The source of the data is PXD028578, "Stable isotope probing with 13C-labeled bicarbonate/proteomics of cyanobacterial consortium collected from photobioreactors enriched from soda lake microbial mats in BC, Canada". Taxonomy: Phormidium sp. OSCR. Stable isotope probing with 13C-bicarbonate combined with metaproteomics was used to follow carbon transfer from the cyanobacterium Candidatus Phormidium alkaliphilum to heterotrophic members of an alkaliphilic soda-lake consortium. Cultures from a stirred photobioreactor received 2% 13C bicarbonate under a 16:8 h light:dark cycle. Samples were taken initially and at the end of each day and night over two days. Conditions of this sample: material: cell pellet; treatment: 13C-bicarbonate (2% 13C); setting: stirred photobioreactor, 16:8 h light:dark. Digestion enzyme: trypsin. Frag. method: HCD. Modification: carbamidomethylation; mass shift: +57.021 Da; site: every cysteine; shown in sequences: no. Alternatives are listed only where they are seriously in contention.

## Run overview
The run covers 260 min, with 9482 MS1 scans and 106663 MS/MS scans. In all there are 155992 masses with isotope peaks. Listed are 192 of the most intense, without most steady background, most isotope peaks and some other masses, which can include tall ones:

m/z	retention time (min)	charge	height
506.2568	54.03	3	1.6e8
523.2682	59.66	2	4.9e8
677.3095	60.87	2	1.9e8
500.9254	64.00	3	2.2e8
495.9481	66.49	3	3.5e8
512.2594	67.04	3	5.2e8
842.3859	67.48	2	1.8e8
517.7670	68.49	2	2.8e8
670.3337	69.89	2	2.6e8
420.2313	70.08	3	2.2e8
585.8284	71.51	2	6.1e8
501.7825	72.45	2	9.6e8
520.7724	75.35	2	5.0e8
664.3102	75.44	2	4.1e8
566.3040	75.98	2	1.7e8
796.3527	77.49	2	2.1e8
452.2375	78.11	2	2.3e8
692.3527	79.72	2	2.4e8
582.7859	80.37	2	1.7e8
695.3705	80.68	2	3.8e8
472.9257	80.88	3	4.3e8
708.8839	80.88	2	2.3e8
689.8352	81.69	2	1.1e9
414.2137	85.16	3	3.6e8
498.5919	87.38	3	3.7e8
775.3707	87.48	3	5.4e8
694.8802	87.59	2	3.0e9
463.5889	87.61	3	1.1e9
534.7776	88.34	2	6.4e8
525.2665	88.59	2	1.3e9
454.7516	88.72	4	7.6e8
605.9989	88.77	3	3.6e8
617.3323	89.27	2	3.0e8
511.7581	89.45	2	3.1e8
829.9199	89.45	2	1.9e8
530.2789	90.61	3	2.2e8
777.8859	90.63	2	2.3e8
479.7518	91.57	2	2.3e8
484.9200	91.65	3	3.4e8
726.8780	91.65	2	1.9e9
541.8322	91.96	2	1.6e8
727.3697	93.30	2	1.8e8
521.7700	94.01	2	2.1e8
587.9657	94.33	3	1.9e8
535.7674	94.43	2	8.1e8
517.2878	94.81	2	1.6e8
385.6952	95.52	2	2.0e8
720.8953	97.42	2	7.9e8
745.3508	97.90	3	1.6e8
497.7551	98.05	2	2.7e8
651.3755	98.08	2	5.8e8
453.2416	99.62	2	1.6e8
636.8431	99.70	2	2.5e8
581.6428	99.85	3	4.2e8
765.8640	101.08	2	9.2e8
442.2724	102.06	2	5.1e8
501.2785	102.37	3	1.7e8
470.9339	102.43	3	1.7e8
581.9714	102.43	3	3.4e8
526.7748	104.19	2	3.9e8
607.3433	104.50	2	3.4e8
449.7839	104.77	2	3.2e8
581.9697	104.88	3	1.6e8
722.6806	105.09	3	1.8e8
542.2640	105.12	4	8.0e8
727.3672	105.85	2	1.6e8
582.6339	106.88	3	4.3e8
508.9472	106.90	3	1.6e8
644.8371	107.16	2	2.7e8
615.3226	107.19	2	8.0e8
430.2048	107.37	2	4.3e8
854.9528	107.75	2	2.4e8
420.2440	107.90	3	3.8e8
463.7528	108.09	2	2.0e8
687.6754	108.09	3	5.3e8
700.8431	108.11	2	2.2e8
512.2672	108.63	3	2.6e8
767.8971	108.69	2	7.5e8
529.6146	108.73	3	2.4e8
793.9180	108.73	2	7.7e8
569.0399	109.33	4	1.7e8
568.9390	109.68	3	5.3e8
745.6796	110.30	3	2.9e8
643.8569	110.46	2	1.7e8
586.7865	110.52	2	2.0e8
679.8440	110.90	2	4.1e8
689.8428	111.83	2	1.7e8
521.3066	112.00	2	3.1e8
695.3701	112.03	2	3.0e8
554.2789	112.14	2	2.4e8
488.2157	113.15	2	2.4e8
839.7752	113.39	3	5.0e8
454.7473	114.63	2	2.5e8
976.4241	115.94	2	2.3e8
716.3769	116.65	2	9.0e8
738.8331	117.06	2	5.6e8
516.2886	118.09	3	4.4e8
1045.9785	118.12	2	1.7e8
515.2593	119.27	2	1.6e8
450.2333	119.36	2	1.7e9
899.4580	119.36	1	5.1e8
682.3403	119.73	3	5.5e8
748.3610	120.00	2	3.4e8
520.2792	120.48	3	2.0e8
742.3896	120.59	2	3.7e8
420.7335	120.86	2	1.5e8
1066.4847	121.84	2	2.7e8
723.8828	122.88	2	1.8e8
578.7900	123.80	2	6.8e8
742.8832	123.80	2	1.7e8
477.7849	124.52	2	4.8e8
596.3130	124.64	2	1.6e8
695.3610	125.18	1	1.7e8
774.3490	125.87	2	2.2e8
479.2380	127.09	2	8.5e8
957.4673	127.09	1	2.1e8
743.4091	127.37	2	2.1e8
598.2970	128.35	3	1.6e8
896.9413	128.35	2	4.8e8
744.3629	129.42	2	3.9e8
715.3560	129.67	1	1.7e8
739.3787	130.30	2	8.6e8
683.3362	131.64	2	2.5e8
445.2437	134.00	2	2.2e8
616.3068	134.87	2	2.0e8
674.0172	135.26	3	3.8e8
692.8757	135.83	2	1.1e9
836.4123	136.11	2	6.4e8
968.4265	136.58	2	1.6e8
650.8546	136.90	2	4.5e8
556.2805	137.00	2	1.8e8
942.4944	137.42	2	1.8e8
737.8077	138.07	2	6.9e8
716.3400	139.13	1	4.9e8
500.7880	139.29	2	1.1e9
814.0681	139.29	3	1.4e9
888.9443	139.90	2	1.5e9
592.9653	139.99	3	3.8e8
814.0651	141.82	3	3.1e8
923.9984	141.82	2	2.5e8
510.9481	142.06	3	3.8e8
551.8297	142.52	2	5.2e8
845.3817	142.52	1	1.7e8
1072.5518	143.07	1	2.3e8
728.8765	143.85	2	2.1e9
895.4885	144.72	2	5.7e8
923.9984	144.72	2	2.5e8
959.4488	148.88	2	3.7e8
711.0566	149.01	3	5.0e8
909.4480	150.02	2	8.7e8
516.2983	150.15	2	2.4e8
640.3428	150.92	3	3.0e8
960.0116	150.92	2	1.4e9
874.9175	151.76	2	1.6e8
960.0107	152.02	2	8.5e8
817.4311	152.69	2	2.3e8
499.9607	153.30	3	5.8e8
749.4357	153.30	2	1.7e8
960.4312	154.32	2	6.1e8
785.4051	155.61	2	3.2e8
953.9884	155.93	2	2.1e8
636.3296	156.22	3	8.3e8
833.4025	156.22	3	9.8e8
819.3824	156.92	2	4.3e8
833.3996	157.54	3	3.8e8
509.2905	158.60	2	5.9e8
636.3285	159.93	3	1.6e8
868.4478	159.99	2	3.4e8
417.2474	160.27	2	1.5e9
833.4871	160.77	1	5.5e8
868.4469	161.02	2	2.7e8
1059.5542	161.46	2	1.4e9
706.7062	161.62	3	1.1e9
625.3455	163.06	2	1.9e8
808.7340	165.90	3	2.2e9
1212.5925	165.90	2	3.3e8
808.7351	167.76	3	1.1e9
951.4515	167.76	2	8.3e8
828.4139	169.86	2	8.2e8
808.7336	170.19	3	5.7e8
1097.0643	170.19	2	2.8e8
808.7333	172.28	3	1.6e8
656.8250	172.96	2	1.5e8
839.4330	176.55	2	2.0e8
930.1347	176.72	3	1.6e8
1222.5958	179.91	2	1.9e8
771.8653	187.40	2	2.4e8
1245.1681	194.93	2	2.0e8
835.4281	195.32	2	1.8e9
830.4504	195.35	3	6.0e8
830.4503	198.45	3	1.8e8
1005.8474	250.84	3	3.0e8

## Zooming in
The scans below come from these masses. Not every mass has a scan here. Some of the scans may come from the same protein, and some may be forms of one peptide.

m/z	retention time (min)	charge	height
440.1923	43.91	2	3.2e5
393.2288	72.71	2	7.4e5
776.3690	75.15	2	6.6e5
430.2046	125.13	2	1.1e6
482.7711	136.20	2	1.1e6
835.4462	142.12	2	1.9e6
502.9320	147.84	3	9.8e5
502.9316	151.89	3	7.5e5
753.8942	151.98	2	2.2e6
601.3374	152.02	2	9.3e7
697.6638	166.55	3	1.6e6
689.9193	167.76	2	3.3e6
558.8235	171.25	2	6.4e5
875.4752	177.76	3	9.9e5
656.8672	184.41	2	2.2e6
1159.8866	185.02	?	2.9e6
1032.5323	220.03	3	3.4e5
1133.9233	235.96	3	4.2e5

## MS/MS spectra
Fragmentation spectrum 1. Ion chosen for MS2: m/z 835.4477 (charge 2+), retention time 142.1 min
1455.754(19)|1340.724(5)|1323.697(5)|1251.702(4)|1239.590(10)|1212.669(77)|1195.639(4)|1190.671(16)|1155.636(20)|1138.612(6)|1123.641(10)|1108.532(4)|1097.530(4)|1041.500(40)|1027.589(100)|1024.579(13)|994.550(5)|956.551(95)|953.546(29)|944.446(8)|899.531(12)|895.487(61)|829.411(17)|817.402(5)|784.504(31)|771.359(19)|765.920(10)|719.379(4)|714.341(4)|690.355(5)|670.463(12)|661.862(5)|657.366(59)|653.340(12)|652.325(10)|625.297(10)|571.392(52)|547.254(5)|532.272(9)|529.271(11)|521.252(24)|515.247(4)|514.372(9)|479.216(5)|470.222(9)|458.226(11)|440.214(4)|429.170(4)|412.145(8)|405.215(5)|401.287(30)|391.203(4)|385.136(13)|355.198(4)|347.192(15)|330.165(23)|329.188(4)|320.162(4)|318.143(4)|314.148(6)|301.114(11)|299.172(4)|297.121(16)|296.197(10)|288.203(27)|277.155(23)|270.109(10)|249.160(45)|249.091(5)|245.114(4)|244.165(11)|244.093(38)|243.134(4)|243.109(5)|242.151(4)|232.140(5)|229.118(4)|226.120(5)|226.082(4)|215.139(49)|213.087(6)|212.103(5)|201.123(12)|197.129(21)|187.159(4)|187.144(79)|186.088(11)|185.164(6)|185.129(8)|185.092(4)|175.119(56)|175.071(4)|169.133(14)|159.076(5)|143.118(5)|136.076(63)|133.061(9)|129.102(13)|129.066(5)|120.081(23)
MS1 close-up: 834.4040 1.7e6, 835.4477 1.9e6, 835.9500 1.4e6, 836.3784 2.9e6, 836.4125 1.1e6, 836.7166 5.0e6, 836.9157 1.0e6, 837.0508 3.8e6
Putative IDs:
1) M(ox)TGLQVAPILTPEQR - very low
What each peak is:
* 175.119 = y(1)
* 185.092 = b(2)-CH4SO
* 249.091 = b(2)
* 355.198 = b(4)-CH4SO
* 529.271 = y(4)
* 547.254 = b(5)
* 953.546 = y(8)
* 1024.579 = y(9)
* 1123.641 = y(10)
* 1251.702 = y(11)

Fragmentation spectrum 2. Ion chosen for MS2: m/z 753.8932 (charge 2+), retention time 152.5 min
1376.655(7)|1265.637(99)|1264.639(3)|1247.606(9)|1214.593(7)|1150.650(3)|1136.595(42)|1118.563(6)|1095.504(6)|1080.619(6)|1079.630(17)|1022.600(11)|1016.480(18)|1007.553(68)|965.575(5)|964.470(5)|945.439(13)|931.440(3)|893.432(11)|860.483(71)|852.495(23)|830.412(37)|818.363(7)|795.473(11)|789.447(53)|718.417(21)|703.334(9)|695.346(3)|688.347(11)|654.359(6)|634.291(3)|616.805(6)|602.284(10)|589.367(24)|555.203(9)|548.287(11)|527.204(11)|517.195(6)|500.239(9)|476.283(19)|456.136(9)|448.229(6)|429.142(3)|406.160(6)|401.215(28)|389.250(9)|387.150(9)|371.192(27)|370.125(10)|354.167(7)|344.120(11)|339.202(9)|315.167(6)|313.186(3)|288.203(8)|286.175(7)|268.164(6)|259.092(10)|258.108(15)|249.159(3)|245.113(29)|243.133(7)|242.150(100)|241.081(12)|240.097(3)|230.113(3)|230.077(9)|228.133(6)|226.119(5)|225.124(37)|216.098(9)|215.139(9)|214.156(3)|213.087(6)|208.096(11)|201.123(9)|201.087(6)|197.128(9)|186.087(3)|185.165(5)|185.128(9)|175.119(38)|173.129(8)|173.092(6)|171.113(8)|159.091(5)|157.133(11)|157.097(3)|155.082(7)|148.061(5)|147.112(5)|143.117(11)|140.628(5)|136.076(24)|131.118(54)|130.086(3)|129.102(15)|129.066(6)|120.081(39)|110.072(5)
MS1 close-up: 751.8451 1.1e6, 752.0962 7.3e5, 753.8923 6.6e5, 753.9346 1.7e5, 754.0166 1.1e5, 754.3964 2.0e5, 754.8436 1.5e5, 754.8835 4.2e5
Putative IDs:
1) LQEEFAAELSTLR - high
What each peak is:
* 120.081 = F immonium
* 173.092 = internal-AE-CO
* 173.129 = internal-LS-CO
* 175.119 = y(1)
* 197.128 = internal-TL-H2O
* 201.087 = internal-AE
* 201.123 = internal-LS
* 214.156 = a(2)
* 215.139 = internal-TL
* 225.124 = b(2)-NH3
* 230.113 = internal-QE-CO
* 240.097 = internal-QE-H2O
* 241.081 = internal-EE-H2O
* 242.150 = b(2)
* 243.133 = internal-EL
* 258.108 = internal-QE
* 259.092 = internal-EE
* 288.203 = y(2)
* 354.167 = b(3)-NH3
* 371.192 = b(3)
* 387.150 = internal-QEE
* 389.250 = y(3)
* 406.160 = internal-EEF
* 476.283 = y(4)
* 500.239 = b(4)
* 589.367 = y(5)
* 688.347 = y(12)-H2O^2
* 718.417 = y(6)
* 789.447 = y(7)
* 860.483 = y(8)
* 1007.553 = y(9)
* 1136.595 = y(10)
* 1265.637 = y(11)

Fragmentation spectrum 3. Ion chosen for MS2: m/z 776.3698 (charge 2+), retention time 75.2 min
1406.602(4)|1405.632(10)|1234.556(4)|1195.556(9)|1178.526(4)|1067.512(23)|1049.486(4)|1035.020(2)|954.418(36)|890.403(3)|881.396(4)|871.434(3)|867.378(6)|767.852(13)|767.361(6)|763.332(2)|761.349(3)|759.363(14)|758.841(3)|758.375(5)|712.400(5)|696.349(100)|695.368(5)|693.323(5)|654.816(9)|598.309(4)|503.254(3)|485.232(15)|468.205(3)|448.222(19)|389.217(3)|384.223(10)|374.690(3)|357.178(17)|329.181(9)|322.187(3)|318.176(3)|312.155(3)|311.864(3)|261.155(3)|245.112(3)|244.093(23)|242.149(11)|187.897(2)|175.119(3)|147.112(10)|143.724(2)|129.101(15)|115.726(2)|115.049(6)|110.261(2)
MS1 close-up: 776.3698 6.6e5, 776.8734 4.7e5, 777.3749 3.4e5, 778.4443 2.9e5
Putative IDs:
1) GQLDALSSM(ox)VSDANK - medium
Protein: Phycocyanin, beta subunit (Osc7112_2009, K9VE97, Phormidium nigroviride), if the peptide is right
What each peak is:
* 129.101 = y(1)-H2O
* 147.112 = y(1)
* 261.155 = y(2)
* 357.178 = internal-QLD
* 468.205 = b(5)-NH3
* 485.232 = b(5)
* 598.309 = b(6)
* 763.332 = y(7)-NH3
* 767.361 = parent-H2O^2
* 767.852 = parent-NH3^2
* 867.378 = y(8)
* 954.418 = y(9)
* 1049.486 = y(10)-H2O
* 1067.512 = y(10)
* 1405.632 = b(14)

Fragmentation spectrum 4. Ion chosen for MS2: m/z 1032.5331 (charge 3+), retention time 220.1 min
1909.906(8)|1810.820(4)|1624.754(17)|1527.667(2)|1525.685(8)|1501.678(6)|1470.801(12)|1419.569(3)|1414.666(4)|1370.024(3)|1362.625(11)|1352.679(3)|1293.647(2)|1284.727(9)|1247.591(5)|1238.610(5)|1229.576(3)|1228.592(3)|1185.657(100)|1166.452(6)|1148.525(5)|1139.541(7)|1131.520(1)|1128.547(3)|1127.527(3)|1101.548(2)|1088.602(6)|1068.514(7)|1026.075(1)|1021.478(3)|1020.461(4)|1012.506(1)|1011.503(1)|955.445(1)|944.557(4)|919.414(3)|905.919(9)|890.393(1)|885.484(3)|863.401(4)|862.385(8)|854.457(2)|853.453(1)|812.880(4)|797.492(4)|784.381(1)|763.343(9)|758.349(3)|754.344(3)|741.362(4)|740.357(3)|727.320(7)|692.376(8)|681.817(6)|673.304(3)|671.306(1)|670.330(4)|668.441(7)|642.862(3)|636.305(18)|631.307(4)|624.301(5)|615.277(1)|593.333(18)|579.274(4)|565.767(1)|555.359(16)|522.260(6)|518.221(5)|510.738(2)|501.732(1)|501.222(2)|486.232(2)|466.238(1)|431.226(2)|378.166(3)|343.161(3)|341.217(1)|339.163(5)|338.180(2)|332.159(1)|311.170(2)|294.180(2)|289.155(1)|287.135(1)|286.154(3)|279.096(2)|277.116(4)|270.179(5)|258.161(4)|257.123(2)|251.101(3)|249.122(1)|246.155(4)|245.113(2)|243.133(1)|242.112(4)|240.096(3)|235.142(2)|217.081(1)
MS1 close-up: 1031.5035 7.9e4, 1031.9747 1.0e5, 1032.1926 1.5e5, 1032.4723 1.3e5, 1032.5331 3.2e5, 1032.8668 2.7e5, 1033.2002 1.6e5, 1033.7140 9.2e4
Putative IDs:
1) HGIDVNPEGTQVDYVWVPGSFEIPLVAR via the M+1 peak - fairly high
What each peak is:
* 242.112 = internal-PGS
* 243.133 = internal-EI
* 246.155 = y(2)
* 249.122 = internal-FE-CO
* 251.101 = internal-DY-CO
* 258.161 = internal-VW-CO
* 277.116 = internal-FE
* 279.096 = internal-DY
* 286.154 = internal-VW
* 287.135 = internal-GTQ
* 311.170 = internal-VNP
* 343.161 = internal-QVD
* 378.166 = internal-VDY
* 501.732 = b(10)-H2O^2
* 510.738 = b(10)^2
* 518.221 = internal-PGSFE
* 522.260 = b(5)
* 555.359 = y(5)
* 565.767 = b(11)-H2O^2
* 593.333 = y(11)^2
* 624.301 = b(12)^2
* 631.307 = internal-PGSFEI
* 636.305 = b(6)
* 642.862 = y(12)^2
* 668.441 = y(6)
* 673.304 = b(13)-NH3^2
* 681.817 = b(13)^2
* 754.344 = b(14)-H2O^2
* 763.343 = b(14)^2
* 797.492 = y(7)
* 812.880 = b(15)^2
* 905.919 = b(16)^2
* 919.414 = b(9)
* 944.557 = y(8)
* 955.445 = b(17)^2
* 1020.461 = b(10)
* 1088.602 = y(10)
* 1148.525 = b(11)
* 1185.657 = y(11)
* 1229.576 = b(12)-H2O
* 1247.591 = b(12)
* 1284.727 = y(12)
* 1362.625 = b(13)
* 1470.801 = y(13)
* 1525.685 = b(14)
* 1624.754 = b(15)
* 1810.820 = b(16)
* 1909.906 = b(17)

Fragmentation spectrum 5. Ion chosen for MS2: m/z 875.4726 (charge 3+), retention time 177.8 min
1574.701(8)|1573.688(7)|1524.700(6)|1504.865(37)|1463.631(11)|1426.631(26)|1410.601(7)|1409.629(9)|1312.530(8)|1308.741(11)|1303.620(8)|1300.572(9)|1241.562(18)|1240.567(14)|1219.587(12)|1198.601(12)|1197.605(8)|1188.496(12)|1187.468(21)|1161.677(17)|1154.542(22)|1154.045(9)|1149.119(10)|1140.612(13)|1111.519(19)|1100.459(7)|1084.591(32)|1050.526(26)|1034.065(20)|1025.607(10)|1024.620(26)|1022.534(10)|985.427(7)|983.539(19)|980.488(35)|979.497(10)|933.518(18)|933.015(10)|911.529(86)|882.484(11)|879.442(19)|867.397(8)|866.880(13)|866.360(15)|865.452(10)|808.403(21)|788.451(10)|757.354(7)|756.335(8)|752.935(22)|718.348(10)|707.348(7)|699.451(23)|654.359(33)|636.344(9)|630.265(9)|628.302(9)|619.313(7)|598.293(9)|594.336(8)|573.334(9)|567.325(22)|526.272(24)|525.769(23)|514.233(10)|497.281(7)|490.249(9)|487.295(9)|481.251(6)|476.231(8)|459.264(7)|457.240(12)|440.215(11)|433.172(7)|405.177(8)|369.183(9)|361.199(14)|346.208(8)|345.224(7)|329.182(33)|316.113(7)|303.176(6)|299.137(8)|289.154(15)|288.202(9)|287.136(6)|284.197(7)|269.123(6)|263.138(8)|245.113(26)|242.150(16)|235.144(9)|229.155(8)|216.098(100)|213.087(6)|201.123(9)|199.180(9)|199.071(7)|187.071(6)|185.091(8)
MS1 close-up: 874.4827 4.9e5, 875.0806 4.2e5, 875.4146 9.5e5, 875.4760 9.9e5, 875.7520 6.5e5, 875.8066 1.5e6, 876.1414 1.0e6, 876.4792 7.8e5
Putative IDs:
1) TNLQTTTTSTAPVFHLPDLVAIQR - high
What each peak is:
* 199.071 = b(2)-NH3
* 216.098 = b(2)
* 284.197 = internal-LVA
* 303.176 = y(2)
* 329.182 = b(3)
* 440.215 = b(4)-NH3
* 457.240 = b(4)
* 487.295 = y(4)
* 594.336 = internal-PVFHL
* 699.451 = y(6)
* 752.935 = y(13)^2
* 788.451 = y(14)^2
* 882.484 = y(16)^2
* 911.529 = y(8)
* 933.015 = y(17)^2
* 933.518 = y(17)^2 isotope
* 983.539 = y(18)^2
* 1024.620 = y(9)
* 1034.065 = y(19)^2
* 1084.591 = y(20)^2
* 1161.677 = y(10)
* 1308.741 = y(11)
* 1504.865 = y(13)

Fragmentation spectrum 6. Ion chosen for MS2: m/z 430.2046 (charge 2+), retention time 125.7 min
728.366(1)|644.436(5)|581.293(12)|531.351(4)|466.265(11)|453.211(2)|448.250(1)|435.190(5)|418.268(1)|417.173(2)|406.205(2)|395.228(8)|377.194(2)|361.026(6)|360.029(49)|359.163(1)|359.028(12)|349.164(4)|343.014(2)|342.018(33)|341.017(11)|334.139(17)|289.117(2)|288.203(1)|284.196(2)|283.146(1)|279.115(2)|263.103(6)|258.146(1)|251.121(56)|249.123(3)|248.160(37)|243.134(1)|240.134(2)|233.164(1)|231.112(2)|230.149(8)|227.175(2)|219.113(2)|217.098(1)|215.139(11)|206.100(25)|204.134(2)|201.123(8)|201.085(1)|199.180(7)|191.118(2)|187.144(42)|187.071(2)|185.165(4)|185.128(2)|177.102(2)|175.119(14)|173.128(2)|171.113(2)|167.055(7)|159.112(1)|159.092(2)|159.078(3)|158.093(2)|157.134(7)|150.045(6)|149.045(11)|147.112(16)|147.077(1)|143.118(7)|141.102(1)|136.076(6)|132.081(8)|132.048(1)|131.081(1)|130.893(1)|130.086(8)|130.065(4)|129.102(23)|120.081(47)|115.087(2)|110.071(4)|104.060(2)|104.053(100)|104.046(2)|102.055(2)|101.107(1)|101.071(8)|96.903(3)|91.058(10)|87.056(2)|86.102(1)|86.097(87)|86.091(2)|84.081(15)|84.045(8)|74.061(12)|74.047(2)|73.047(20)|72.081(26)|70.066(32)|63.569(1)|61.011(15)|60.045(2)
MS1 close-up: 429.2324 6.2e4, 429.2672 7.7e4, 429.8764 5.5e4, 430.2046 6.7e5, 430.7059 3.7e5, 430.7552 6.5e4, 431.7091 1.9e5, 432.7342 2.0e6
Putative IDs:
1) MFDAFTK - high
Protein: Phycocyanin, beta subunit (Osc7112_2009, K9VE97, Phormidium nigroviride)
What each peak is:
* 74.061 = T immonium
* 84.081 = K-NH3 immonium
* 101.107 = K immonium
* 104.053 = M immonium
* 120.081 = F immonium
* 129.102 = y(1)-H2O
* 130.086 = y(1)-NH3
* 147.112 = y(1)
* 230.149 = y(2)-H2O
* 248.160 = y(2)
* 251.121 = a(2)
* 279.115 = b(2)
* 334.139 = internal-FDA
* 395.228 = y(3)
* 435.190 = internal-DAFT
* 448.250 = y(4)-H2O
* 466.265 = y(4)
* 581.293 = y(5)
* 728.366 = y(6)

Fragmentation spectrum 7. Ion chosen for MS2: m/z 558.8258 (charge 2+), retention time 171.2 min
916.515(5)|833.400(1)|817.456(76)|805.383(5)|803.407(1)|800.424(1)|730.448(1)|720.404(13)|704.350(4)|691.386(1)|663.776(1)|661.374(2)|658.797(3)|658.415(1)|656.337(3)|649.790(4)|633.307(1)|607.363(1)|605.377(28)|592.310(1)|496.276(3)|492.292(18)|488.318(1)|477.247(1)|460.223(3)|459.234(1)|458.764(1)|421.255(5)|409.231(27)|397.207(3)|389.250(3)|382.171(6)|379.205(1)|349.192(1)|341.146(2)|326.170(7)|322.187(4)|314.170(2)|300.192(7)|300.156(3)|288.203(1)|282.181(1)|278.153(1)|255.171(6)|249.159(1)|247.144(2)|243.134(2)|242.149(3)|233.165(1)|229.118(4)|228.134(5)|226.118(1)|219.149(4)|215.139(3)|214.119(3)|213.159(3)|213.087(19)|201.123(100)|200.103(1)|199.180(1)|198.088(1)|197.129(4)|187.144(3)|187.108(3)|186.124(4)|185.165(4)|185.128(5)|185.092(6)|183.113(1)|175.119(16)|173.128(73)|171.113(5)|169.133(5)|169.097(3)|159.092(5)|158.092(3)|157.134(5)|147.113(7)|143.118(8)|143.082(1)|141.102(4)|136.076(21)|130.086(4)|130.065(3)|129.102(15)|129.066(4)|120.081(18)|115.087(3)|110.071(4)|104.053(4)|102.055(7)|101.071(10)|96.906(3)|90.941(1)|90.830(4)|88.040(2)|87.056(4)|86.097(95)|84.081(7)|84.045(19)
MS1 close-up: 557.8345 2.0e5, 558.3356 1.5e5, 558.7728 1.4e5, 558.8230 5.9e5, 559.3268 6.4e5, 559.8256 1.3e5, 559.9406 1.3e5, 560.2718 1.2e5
Putative IDs:
1) SLVPDIAVFR - high
What each peak is:
* 86.097 = L/I immonium
* 88.040 = D immonium
* 120.081 = F immonium
* 143.118 = internal-AV-CO
* 157.134 = internal-IA-CO
* 158.092 = y(1)-NH3
* 169.133 = internal-VP-CO
* 171.113 = internal-AV
* 173.128 = a(2)
* 175.119 = y(1)
* 183.113 = b(2)-H2O
* 185.092 = internal-PD-CO
* 185.128 = internal-IA
* 185.165 = internal-LV-CO
* 197.129 = internal-VP
* 201.123 = b(2)
* 213.087 = internal-PD
* 213.159 = internal-LV
* 219.149 = internal-VF-CO
* 229.118 = internal-DI
* 247.144 = internal-VF
* 282.181 = b(3)-H2O
* 300.156 = internal-DIA
* 300.192 = b(3)
* 322.187 = y(2)
* 326.170 = internal-PDI
* 397.207 = internal-PDIA
* 409.231 = y(7)^2
* 421.255 = y(3)
* 458.764 = y(8)^2
* 492.292 = y(4)
* 496.276 = internal-PDIAV
* 605.377 = y(5)
* 720.404 = y(6)
* 800.424 = y(7)-NH3
* 817.456 = y(7)

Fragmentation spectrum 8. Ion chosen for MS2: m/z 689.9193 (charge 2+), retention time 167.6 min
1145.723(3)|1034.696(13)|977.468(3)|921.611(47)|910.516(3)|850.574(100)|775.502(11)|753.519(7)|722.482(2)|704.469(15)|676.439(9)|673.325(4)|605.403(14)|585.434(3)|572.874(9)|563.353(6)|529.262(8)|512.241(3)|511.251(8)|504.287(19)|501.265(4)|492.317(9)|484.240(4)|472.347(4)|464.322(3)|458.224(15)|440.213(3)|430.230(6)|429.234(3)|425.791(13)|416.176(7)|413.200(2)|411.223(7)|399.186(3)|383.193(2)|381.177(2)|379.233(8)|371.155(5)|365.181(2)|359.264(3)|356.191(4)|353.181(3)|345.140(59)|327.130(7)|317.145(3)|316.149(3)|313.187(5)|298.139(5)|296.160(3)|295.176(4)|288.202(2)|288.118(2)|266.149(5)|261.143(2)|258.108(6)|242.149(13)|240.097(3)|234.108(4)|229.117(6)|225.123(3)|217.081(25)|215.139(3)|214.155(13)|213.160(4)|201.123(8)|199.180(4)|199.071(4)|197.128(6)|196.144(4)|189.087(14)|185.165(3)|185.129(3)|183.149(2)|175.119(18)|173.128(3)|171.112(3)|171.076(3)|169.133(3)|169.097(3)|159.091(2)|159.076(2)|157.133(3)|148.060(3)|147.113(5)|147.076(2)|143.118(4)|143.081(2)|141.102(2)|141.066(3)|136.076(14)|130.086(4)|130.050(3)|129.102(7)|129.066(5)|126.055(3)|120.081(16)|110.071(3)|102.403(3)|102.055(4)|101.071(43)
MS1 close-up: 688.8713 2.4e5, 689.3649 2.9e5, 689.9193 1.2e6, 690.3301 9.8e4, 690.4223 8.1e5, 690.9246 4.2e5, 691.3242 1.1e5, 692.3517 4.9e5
Putative IDs:
1) SEQIAPPALLLVK - high
What each peak is:
* 101.071 = Q immonium
* 102.055 = E immonium
* 129.102 = y(1)-H2O
* 130.086 = y(1)-NH3
* 141.102 = internal-AP-CO
* 147.113 = y(1)
* 157.133 = internal-IA-CO
* 169.097 = internal-AP
* 185.129 = internal-IA
* 185.165 = internal-LV-CO
* 189.087 = a(2)
* 199.071 = b(2)-H2O
* 213.160 = internal-LV
* 214.155 = internal-QI-CO
* 217.081 = b(2)
* 240.097 = internal-EQ-H2O
* 242.149 = internal-QI
* 258.108 = internal-EQ
* 266.149 = internal-APP
* 313.187 = internal-QIA
* 317.145 = a(3)
* 327.130 = b(3)-H2O
* 345.140 = b(3)
* 359.264 = y(3)
* 379.233 = internal-IAPP
* 425.791 = y(8)^2
* 430.230 = a(4)
* 440.213 = b(4)-H2O
* 458.224 = b(4)
* 472.347 = y(4)
* 492.317 = internal-PPALL
* 501.265 = a(5)
* 511.251 = b(5)-H2O
* 529.262 = b(5)
* 585.434 = y(5)
* 605.403 = internal-PPALLL
* 753.519 = y(7)
* 850.574 = y(8)
* 921.611 = y(9)
* 1034.696 = y(10)
* 1145.723 = y(11)-NH3

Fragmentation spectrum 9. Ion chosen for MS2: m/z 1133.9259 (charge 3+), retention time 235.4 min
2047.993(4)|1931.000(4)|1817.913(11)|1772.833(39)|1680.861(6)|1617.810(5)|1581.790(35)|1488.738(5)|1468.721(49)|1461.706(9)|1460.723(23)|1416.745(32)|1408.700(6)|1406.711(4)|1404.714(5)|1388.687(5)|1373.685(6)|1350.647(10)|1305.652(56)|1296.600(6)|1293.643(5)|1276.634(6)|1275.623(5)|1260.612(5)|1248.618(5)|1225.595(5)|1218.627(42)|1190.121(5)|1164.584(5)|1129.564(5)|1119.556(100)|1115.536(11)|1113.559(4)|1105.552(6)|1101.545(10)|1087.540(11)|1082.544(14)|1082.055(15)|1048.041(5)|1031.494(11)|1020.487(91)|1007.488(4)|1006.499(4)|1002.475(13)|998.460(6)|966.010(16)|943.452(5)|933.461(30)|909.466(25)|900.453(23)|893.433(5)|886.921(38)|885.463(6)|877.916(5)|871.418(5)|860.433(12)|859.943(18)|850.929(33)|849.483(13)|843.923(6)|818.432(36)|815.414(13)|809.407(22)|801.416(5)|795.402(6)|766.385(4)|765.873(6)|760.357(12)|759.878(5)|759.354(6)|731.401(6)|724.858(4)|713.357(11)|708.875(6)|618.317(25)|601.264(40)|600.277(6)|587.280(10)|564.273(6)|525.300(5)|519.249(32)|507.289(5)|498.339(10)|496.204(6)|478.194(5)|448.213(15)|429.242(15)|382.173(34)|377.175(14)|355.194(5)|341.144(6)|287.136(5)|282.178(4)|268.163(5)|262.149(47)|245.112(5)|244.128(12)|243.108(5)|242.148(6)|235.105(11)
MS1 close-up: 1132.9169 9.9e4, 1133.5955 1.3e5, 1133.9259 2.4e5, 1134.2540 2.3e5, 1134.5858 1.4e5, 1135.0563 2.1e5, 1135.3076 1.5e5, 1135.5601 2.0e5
Putative IDs:
1) IGPGSLIENSHIGENVTVLYSVVSDSIVAADSR via the M+1 peak - high
What each peak is:
* 242.148 = internal-VAA
* 262.149 = y(2)
* 268.163 = b(3)
* 355.194 = internal-PGSL
* 377.175 = y(3)
* 448.213 = y(4)
* 507.289 = b(6)-H2O
* 519.249 = y(5)
* 525.300 = b(6)
* 618.317 = y(6)
* 731.401 = y(7)
* 759.878 = b(15)^2
* 809.407 = b(16)^2
* 818.432 = y(8)
* 850.929 = b(17)-H2O^2
* 859.943 = b(17)^2
* 900.453 = b(18)-H2O^2
* 909.466 = b(18)^2
* 933.461 = y(9)
* 966.010 = b(19)^2
* 1002.475 = y(10)-H2O
* 1020.487 = y(10)
* 1082.055 = b(21)-H2O^2
* 1082.544 = b(21)-NH3^2
* 1087.540 = b(11)-H2O
* 1101.545 = y(11)-H2O
* 1105.552 = b(11)
* 1119.556 = y(11)
* 1190.121 = b(23)^2
* 1218.627 = b(12)
* 1305.652 = y(13)
* 1404.714 = b(14)
* 1468.721 = y(14)
* 1581.790 = y(15)
* 1617.810 = b(16)
* 1680.861 = y(16)
* 1817.913 = b(18)
* 1931.000 = b(19)

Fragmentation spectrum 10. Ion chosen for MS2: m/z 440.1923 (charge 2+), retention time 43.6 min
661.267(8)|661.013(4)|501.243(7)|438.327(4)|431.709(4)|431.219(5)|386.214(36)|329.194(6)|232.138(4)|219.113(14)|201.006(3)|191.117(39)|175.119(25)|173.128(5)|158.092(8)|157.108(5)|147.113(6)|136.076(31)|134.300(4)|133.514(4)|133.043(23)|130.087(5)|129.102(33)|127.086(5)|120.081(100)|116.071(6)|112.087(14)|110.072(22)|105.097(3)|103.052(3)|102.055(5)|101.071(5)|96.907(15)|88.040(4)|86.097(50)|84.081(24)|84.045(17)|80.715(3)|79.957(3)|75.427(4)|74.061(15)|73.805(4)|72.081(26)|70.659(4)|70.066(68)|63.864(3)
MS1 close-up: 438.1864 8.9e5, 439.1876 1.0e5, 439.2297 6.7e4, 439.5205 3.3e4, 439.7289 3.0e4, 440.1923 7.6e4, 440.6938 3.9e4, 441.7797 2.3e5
Putative IDs:
1) FACDGPGR - high
What each peak is:
* 70.066 = P immonium
* 88.040 = D immonium
* 112.087 = R-NH3 immonium
* 120.081 = F immonium
* 133.043 = C(cam) immonium
* 157.108 = y(1)-H2O
* 158.092 = y(1)-NH3
* 175.119 = y(1)
* 191.117 = a(2)
* 219.113 = b(2)
* 232.138 = y(2)
* 329.194 = y(3)
* 386.214 = y(4)
* 501.243 = y(5)
* 661.267 = y(6)

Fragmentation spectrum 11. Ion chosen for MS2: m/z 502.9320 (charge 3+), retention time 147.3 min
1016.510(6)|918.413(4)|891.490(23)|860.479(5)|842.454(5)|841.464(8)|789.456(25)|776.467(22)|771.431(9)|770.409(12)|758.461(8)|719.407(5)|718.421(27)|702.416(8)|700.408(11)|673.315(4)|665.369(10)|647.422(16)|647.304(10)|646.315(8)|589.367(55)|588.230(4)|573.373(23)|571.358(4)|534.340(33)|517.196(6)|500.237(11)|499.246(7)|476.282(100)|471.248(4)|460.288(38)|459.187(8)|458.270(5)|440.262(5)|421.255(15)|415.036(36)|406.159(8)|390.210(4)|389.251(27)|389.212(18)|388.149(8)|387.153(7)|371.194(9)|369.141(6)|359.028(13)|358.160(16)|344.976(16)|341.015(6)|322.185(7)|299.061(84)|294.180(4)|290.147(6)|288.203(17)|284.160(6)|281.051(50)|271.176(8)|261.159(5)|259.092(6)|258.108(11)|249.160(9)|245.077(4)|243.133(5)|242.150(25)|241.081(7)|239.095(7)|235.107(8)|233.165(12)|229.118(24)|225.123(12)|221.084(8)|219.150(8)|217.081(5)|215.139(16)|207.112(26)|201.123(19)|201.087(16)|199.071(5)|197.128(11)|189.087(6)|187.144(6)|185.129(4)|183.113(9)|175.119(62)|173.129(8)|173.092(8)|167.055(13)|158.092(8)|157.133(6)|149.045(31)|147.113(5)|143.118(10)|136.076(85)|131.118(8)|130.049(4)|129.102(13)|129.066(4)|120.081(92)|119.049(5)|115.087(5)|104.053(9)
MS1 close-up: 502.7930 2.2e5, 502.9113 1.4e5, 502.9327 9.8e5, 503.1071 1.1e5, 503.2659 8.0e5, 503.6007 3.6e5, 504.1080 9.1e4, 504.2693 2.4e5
Same neutral mass as scan 2, at another charge, but 5 min earlier. Recurring here: scan 2's b(4), y(1), y(2), y(3), y(4), y(5), y(7) and y(8).
Putative IDs:
1) LQEEFAAELSTLR - high
What each peak is:
* 120.081 = F immonium
* 158.092 = y(1)-NH3
* 175.119 = y(1)
* 225.123 = b(2)-NH3
* 242.150 = b(2)
* 271.176 = y(2)-NH3
* 288.203 = y(2)
* 369.141 = internal-QEE-H2O
* 371.194 = b(3)
* 387.153 = internal-QEE
* 388.149 = internal-EEF-H2O
* 389.251 = y(3)
* 406.159 = internal-EEF
* 458.270 = y(4)-H2O
* 476.282 = y(4)
* 500.237 = b(4)
* 571.358 = y(5)-H2O
* 589.367 = y(5)
* 647.304 = b(5)
* 700.408 = y(6)-H2O
* 771.431 = y(7)-H2O
* 789.456 = y(7)
* 860.479 = y(8)
* 918.413 = b(8)

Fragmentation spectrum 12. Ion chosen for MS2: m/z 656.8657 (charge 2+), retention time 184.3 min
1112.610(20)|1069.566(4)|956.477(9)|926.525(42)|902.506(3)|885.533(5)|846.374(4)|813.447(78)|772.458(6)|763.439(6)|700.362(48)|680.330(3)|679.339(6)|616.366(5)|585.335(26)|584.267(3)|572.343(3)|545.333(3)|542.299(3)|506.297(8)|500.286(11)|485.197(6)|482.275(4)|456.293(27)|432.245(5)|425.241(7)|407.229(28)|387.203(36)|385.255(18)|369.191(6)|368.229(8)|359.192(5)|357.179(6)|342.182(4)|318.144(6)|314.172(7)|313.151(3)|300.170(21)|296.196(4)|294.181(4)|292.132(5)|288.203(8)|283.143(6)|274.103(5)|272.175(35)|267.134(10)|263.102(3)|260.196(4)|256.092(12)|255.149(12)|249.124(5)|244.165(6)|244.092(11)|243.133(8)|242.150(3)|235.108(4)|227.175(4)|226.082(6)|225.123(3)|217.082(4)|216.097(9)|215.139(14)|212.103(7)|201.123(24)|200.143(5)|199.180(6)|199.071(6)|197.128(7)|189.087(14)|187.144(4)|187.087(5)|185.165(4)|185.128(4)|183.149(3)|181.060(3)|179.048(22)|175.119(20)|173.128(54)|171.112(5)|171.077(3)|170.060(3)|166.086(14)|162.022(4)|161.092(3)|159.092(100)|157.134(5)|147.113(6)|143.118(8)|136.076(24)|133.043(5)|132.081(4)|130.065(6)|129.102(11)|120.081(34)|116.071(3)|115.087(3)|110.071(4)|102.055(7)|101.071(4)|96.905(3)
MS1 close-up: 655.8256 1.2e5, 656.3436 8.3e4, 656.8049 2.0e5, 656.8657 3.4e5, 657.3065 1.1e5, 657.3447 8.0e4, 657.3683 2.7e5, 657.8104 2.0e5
Putative IDs:
1) SIWLLDEAPIR - high
What each peak is:
* 102.055 = E immonium
* 159.092 = W immonium
* 173.128 = a(2)
* 175.119 = y(1)
* 199.180 = internal-LL-CO
* 201.123 = b(2)
* 227.175 = internal-LL
* 272.175 = internal-IW-CO
* 288.203 = y(2)
* 300.170 = internal-IW
* 368.229 = y(3)-NH3
* 369.191 = b(3)-H2O
* 385.255 = y(3)
* 387.203 = b(3)
* 407.229 = y(7)^2
* 456.293 = y(4)
* 482.275 = b(4)-H2O
* 500.286 = b(4)
* 585.335 = y(5)
* 700.362 = y(6)
* 813.447 = y(7)
* 926.525 = y(8)
* 1112.610 = y(9)

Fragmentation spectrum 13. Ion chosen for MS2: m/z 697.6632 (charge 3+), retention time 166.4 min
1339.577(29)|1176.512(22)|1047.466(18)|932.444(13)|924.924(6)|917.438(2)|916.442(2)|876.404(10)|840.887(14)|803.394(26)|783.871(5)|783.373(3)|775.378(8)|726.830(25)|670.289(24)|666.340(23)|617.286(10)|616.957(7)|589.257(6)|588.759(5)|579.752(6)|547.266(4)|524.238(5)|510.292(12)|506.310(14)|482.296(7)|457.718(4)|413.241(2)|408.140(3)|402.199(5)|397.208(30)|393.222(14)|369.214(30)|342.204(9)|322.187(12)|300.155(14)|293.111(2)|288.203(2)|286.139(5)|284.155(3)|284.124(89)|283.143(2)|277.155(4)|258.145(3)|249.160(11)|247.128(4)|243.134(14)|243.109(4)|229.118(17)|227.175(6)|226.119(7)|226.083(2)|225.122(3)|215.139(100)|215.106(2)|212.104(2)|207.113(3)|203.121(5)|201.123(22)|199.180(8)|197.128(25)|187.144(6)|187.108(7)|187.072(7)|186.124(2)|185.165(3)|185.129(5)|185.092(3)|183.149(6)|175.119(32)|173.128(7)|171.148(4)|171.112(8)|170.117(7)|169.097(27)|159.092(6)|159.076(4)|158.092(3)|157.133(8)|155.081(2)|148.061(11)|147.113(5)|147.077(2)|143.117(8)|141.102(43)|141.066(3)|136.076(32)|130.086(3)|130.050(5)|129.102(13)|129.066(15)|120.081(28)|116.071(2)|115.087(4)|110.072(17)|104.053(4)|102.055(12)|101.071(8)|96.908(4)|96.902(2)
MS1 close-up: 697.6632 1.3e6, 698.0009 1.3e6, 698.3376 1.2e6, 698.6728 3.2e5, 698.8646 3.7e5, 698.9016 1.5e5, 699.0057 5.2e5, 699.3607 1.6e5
Putative IDs:
1) EIPADILYEDEHCLAFR - fairly high
What each peak is:
* 102.055 = a(1)
* 110.072 = H immonium
* 120.081 = F immonium
* 136.076 = Y immonium
* 141.102 = internal-PA-CO
* 157.133 = internal-LA-CO
* 158.092 = y(1)-NH3
* 159.076 = internal-AD-CO
* 169.097 = internal-PA
* 175.119 = y(1)
* 185.129 = internal-LA
* 187.072 = internal-AD
* 199.180 = internal-IL-CO
* 201.123 = internal-DI-CO
* 215.139 = a(2)
* 225.122 = b(2)-H2O
* 227.175 = internal-IL
* 229.118 = internal-DI
* 243.134 = b(2)
* 249.160 = internal-LY-CO
* 277.155 = internal-LY
* 284.124 = internal-PAD
* 293.111 = internal-YE
* 300.155 = internal-ADI
* 322.187 = y(2)
* 342.204 = internal-DIL
* 393.222 = y(3)
* 397.208 = internal-IPAD
* 402.199 = y(6)^2
* 408.140 = internal-YED
* 413.241 = internal-ADIL
* 457.718 = y(7)-H2O^2
* 506.310 = y(4)
* 510.292 = internal-PADIL
* 524.238 = y(8)^2
* 579.752 = y(9)-H2O^2
* 588.759 = y(9)^2
* 589.257 = y(9)^2 isotope
* 616.957 = y(15)^3
* 617.286 = y(15)^3 isotope
* 666.340 = y(5)
* 670.289 = y(10)^2
* 726.830 = y(11)^2
* 783.373 = y(12)^2
* 803.394 = y(6)
* 840.887 = y(13)^2
* 876.404 = y(14)^2
* 924.924 = y(15)^2
* 932.444 = y(7)
* 1047.466 = y(8)
* 1176.512 = y(9)
* 1339.577 = y(10)

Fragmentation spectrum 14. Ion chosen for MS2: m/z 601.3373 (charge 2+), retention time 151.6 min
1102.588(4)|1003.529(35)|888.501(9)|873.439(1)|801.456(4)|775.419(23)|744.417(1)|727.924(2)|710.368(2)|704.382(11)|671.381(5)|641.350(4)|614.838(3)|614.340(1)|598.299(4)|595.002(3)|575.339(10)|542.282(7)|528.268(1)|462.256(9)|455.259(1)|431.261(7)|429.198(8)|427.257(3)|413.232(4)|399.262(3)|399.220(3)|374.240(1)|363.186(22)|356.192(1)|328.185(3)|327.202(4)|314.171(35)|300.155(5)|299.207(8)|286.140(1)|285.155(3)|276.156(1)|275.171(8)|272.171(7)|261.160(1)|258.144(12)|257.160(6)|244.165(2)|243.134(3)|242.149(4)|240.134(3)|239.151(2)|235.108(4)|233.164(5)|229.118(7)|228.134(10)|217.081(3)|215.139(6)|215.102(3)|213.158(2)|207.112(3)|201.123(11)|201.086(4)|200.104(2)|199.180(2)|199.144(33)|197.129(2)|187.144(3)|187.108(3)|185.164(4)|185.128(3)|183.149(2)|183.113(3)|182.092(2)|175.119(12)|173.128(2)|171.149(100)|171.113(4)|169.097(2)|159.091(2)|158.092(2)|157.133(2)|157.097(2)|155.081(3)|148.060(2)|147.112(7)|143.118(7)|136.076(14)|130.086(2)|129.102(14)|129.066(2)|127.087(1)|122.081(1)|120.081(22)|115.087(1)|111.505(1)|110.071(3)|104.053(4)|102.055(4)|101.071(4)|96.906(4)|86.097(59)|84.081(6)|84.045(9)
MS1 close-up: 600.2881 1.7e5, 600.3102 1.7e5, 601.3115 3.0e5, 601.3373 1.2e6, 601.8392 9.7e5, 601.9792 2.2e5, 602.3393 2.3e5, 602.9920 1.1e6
Putative IDs:
1) VVDLAELVSEK - high
What each peak is:
* 84.045 = E-H2O immonium
* 84.081 = K-NH3 immonium
* 86.097 = L/I immonium
* 102.055 = E immonium
* 129.102 = y(1)-H2O
* 130.086 = y(1)-NH3
* 147.112 = y(1)
* 157.133 = internal-LA-CO
* 169.097 = internal-VS-H2O
* 171.149 = a(2)
* 185.128 = internal-LA
* 185.164 = internal-LV-CO
* 187.108 = internal-VS
* 199.144 = b(2)
* 201.086 = internal-AE
* 201.123 = internal-DL-CO
* 213.158 = internal-LV
* 215.102 = internal-VD
* 215.139 = internal-EL-CO
* 217.081 = internal-SE
* 229.118 = internal-DL
* 243.134 = internal-EL
* 258.144 = y(2)-H2O
* 276.156 = y(2)
* 300.155 = internal-DLA
* 314.171 = b(3)
* 328.185 = internal-VDL
* 363.186 = y(3)
* 399.220 = internal-VDLA
* 399.262 = a(4)
* 427.257 = b(4)
* 429.198 = internal-DLAE
* 462.256 = y(4)
* 575.339 = y(5)
* 704.382 = y(6)
* 775.419 = y(7)
* 888.501 = y(8)
* 1003.529 = y(9)
* 1102.588 = y(10)

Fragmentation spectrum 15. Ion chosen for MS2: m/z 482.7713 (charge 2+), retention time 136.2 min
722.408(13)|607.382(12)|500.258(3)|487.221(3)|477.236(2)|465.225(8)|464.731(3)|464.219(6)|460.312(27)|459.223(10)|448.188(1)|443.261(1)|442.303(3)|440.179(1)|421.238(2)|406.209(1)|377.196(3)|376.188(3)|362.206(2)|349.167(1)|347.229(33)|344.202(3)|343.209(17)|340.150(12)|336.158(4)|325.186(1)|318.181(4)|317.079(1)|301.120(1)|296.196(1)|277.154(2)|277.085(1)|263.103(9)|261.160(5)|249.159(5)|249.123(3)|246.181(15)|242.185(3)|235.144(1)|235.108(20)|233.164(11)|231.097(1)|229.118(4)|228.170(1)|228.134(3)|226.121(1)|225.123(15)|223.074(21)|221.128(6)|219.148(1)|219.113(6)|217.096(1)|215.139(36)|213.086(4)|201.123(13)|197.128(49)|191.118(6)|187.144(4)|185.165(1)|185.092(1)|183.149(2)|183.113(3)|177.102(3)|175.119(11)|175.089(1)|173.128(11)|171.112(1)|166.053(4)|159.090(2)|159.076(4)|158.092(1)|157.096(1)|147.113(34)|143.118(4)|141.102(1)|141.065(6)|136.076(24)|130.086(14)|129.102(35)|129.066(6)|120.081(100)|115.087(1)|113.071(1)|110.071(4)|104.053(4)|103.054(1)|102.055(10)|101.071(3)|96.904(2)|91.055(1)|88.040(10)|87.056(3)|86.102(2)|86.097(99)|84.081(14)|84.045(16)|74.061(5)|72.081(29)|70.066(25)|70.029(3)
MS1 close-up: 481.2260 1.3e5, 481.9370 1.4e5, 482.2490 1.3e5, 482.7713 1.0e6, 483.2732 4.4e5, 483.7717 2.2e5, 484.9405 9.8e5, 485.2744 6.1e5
Putative IDs:
1) ELDFITVK - high
Protein: Adenylate/guanylate cyclase with GAF and PAS/PAC sensors (Osc7112_0339, K9VA35, Phormidium nigroviride)
What each peak is:
* 72.081 = V immonium
* 74.061 = T immonium
* 84.045 = E-H2O immonium
* 84.081 = K-NH3 immonium
* 86.097 = L/I immonium
* 88.040 = D immonium
* 102.055 = a(1)
* 120.081 = F immonium
* 129.102 = y(1)-H2O
* 130.086 = y(1)-NH3
* 147.113 = y(1)
* 173.128 = internal-TV-CO
* 183.113 = internal-TV-H2O
* 201.123 = internal-TV
* 215.139 = a(2)
* 225.123 = b(2)-H2O
* 228.170 = y(2)-H2O
* 229.118 = internal-LD
* 233.164 = internal-FI-CO
* 235.108 = internal-DF-CO
* 246.181 = y(2)
* 261.160 = internal-FI
* 263.103 = internal-DF
* 340.150 = b(3)-H2O
* 347.229 = y(3)
* 362.206 = internal-FIT
* 376.188 = internal-LDF
* 442.303 = y(4)-H2O
* 460.312 = y(4)
* 477.236 = internal-DFIT
* 487.221 = b(4)-H2O
* 607.382 = y(5)
* 722.408 = y(6)

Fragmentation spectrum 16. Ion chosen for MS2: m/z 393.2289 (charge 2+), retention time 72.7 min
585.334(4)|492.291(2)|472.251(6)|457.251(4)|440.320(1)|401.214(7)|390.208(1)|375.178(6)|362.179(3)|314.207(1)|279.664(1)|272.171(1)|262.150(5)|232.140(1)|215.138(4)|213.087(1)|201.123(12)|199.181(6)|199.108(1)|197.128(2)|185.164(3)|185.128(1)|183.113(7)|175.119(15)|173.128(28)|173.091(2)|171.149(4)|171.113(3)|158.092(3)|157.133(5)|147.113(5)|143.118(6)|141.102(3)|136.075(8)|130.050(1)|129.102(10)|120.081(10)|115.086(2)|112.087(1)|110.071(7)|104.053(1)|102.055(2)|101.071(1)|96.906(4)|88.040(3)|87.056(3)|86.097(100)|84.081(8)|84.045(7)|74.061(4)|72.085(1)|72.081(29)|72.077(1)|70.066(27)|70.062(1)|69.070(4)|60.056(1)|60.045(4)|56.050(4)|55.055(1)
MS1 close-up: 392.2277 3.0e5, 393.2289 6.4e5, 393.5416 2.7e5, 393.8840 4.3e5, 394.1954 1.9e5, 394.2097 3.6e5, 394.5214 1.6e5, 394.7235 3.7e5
Putative IDs:
1) SLLAPER - low
What each peak is:
* 60.045 = a(1)
* 70.066 = P immonium
* 84.045 = E-H2O immonium
* 86.097 = L/I immonium
* 102.055 = E immonium
* 112.087 = R-NH3 immonium
* 157.133 = internal-LA-CO
* 158.092 = y(1)-NH3
* 173.128 = a(2)
* 175.119 = y(1)
* 183.113 = b(2)-H2O
* 185.128 = internal-LA
* 201.123 = b(2)
* 314.207 = b(3)
* 401.214 = y(3)
* 472.251 = y(4)
* 585.334 = y(5)

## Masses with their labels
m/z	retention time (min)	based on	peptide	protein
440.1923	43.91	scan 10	FACDGPGR	-
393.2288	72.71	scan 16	SLLAPER (only a guess)	-
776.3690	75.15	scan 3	GQLDALSSM(ox)VSDANK (uncertain)	Phycocyanin, beta subunit (K9VE97), if the peptide is right
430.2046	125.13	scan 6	MFDAFTK	Phycocyanin, beta subunit (K9VE97)
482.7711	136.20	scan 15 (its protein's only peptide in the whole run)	ELDFITVK	Adenylate/guanylate cyclase with GAF and PAS/PAC sensors (K9VA35) (rests on one peptide)
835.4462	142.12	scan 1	M(ox)TGLQVAPILTPEQR (only a guess)	-
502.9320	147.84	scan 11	LQEEFAAELSTLR	-
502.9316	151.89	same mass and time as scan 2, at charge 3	LQEEFAAELSTLR	-
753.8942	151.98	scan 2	LQEEFAAELSTLR	-
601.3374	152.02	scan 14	VVDLAELVSEK	-
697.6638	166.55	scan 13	EIPADILYEDEHCLAFR	-
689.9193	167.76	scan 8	SEQIAPPALLLVK	-
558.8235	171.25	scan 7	SLVPDIAVFR	-
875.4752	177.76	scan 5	TNLQTTTTSTAPVFHLPDLVAIQR	-
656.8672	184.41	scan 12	SIWLLDEAPIR	-
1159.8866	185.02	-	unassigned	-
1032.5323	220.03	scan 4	HGIDVNPEGTQVDYVWVPGSFEIPLVAR via the M+1 peak	-
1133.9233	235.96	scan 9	IGPGSLIENSHIGENVTVLYSVVSDSIVAADSR via the M+1 peak	-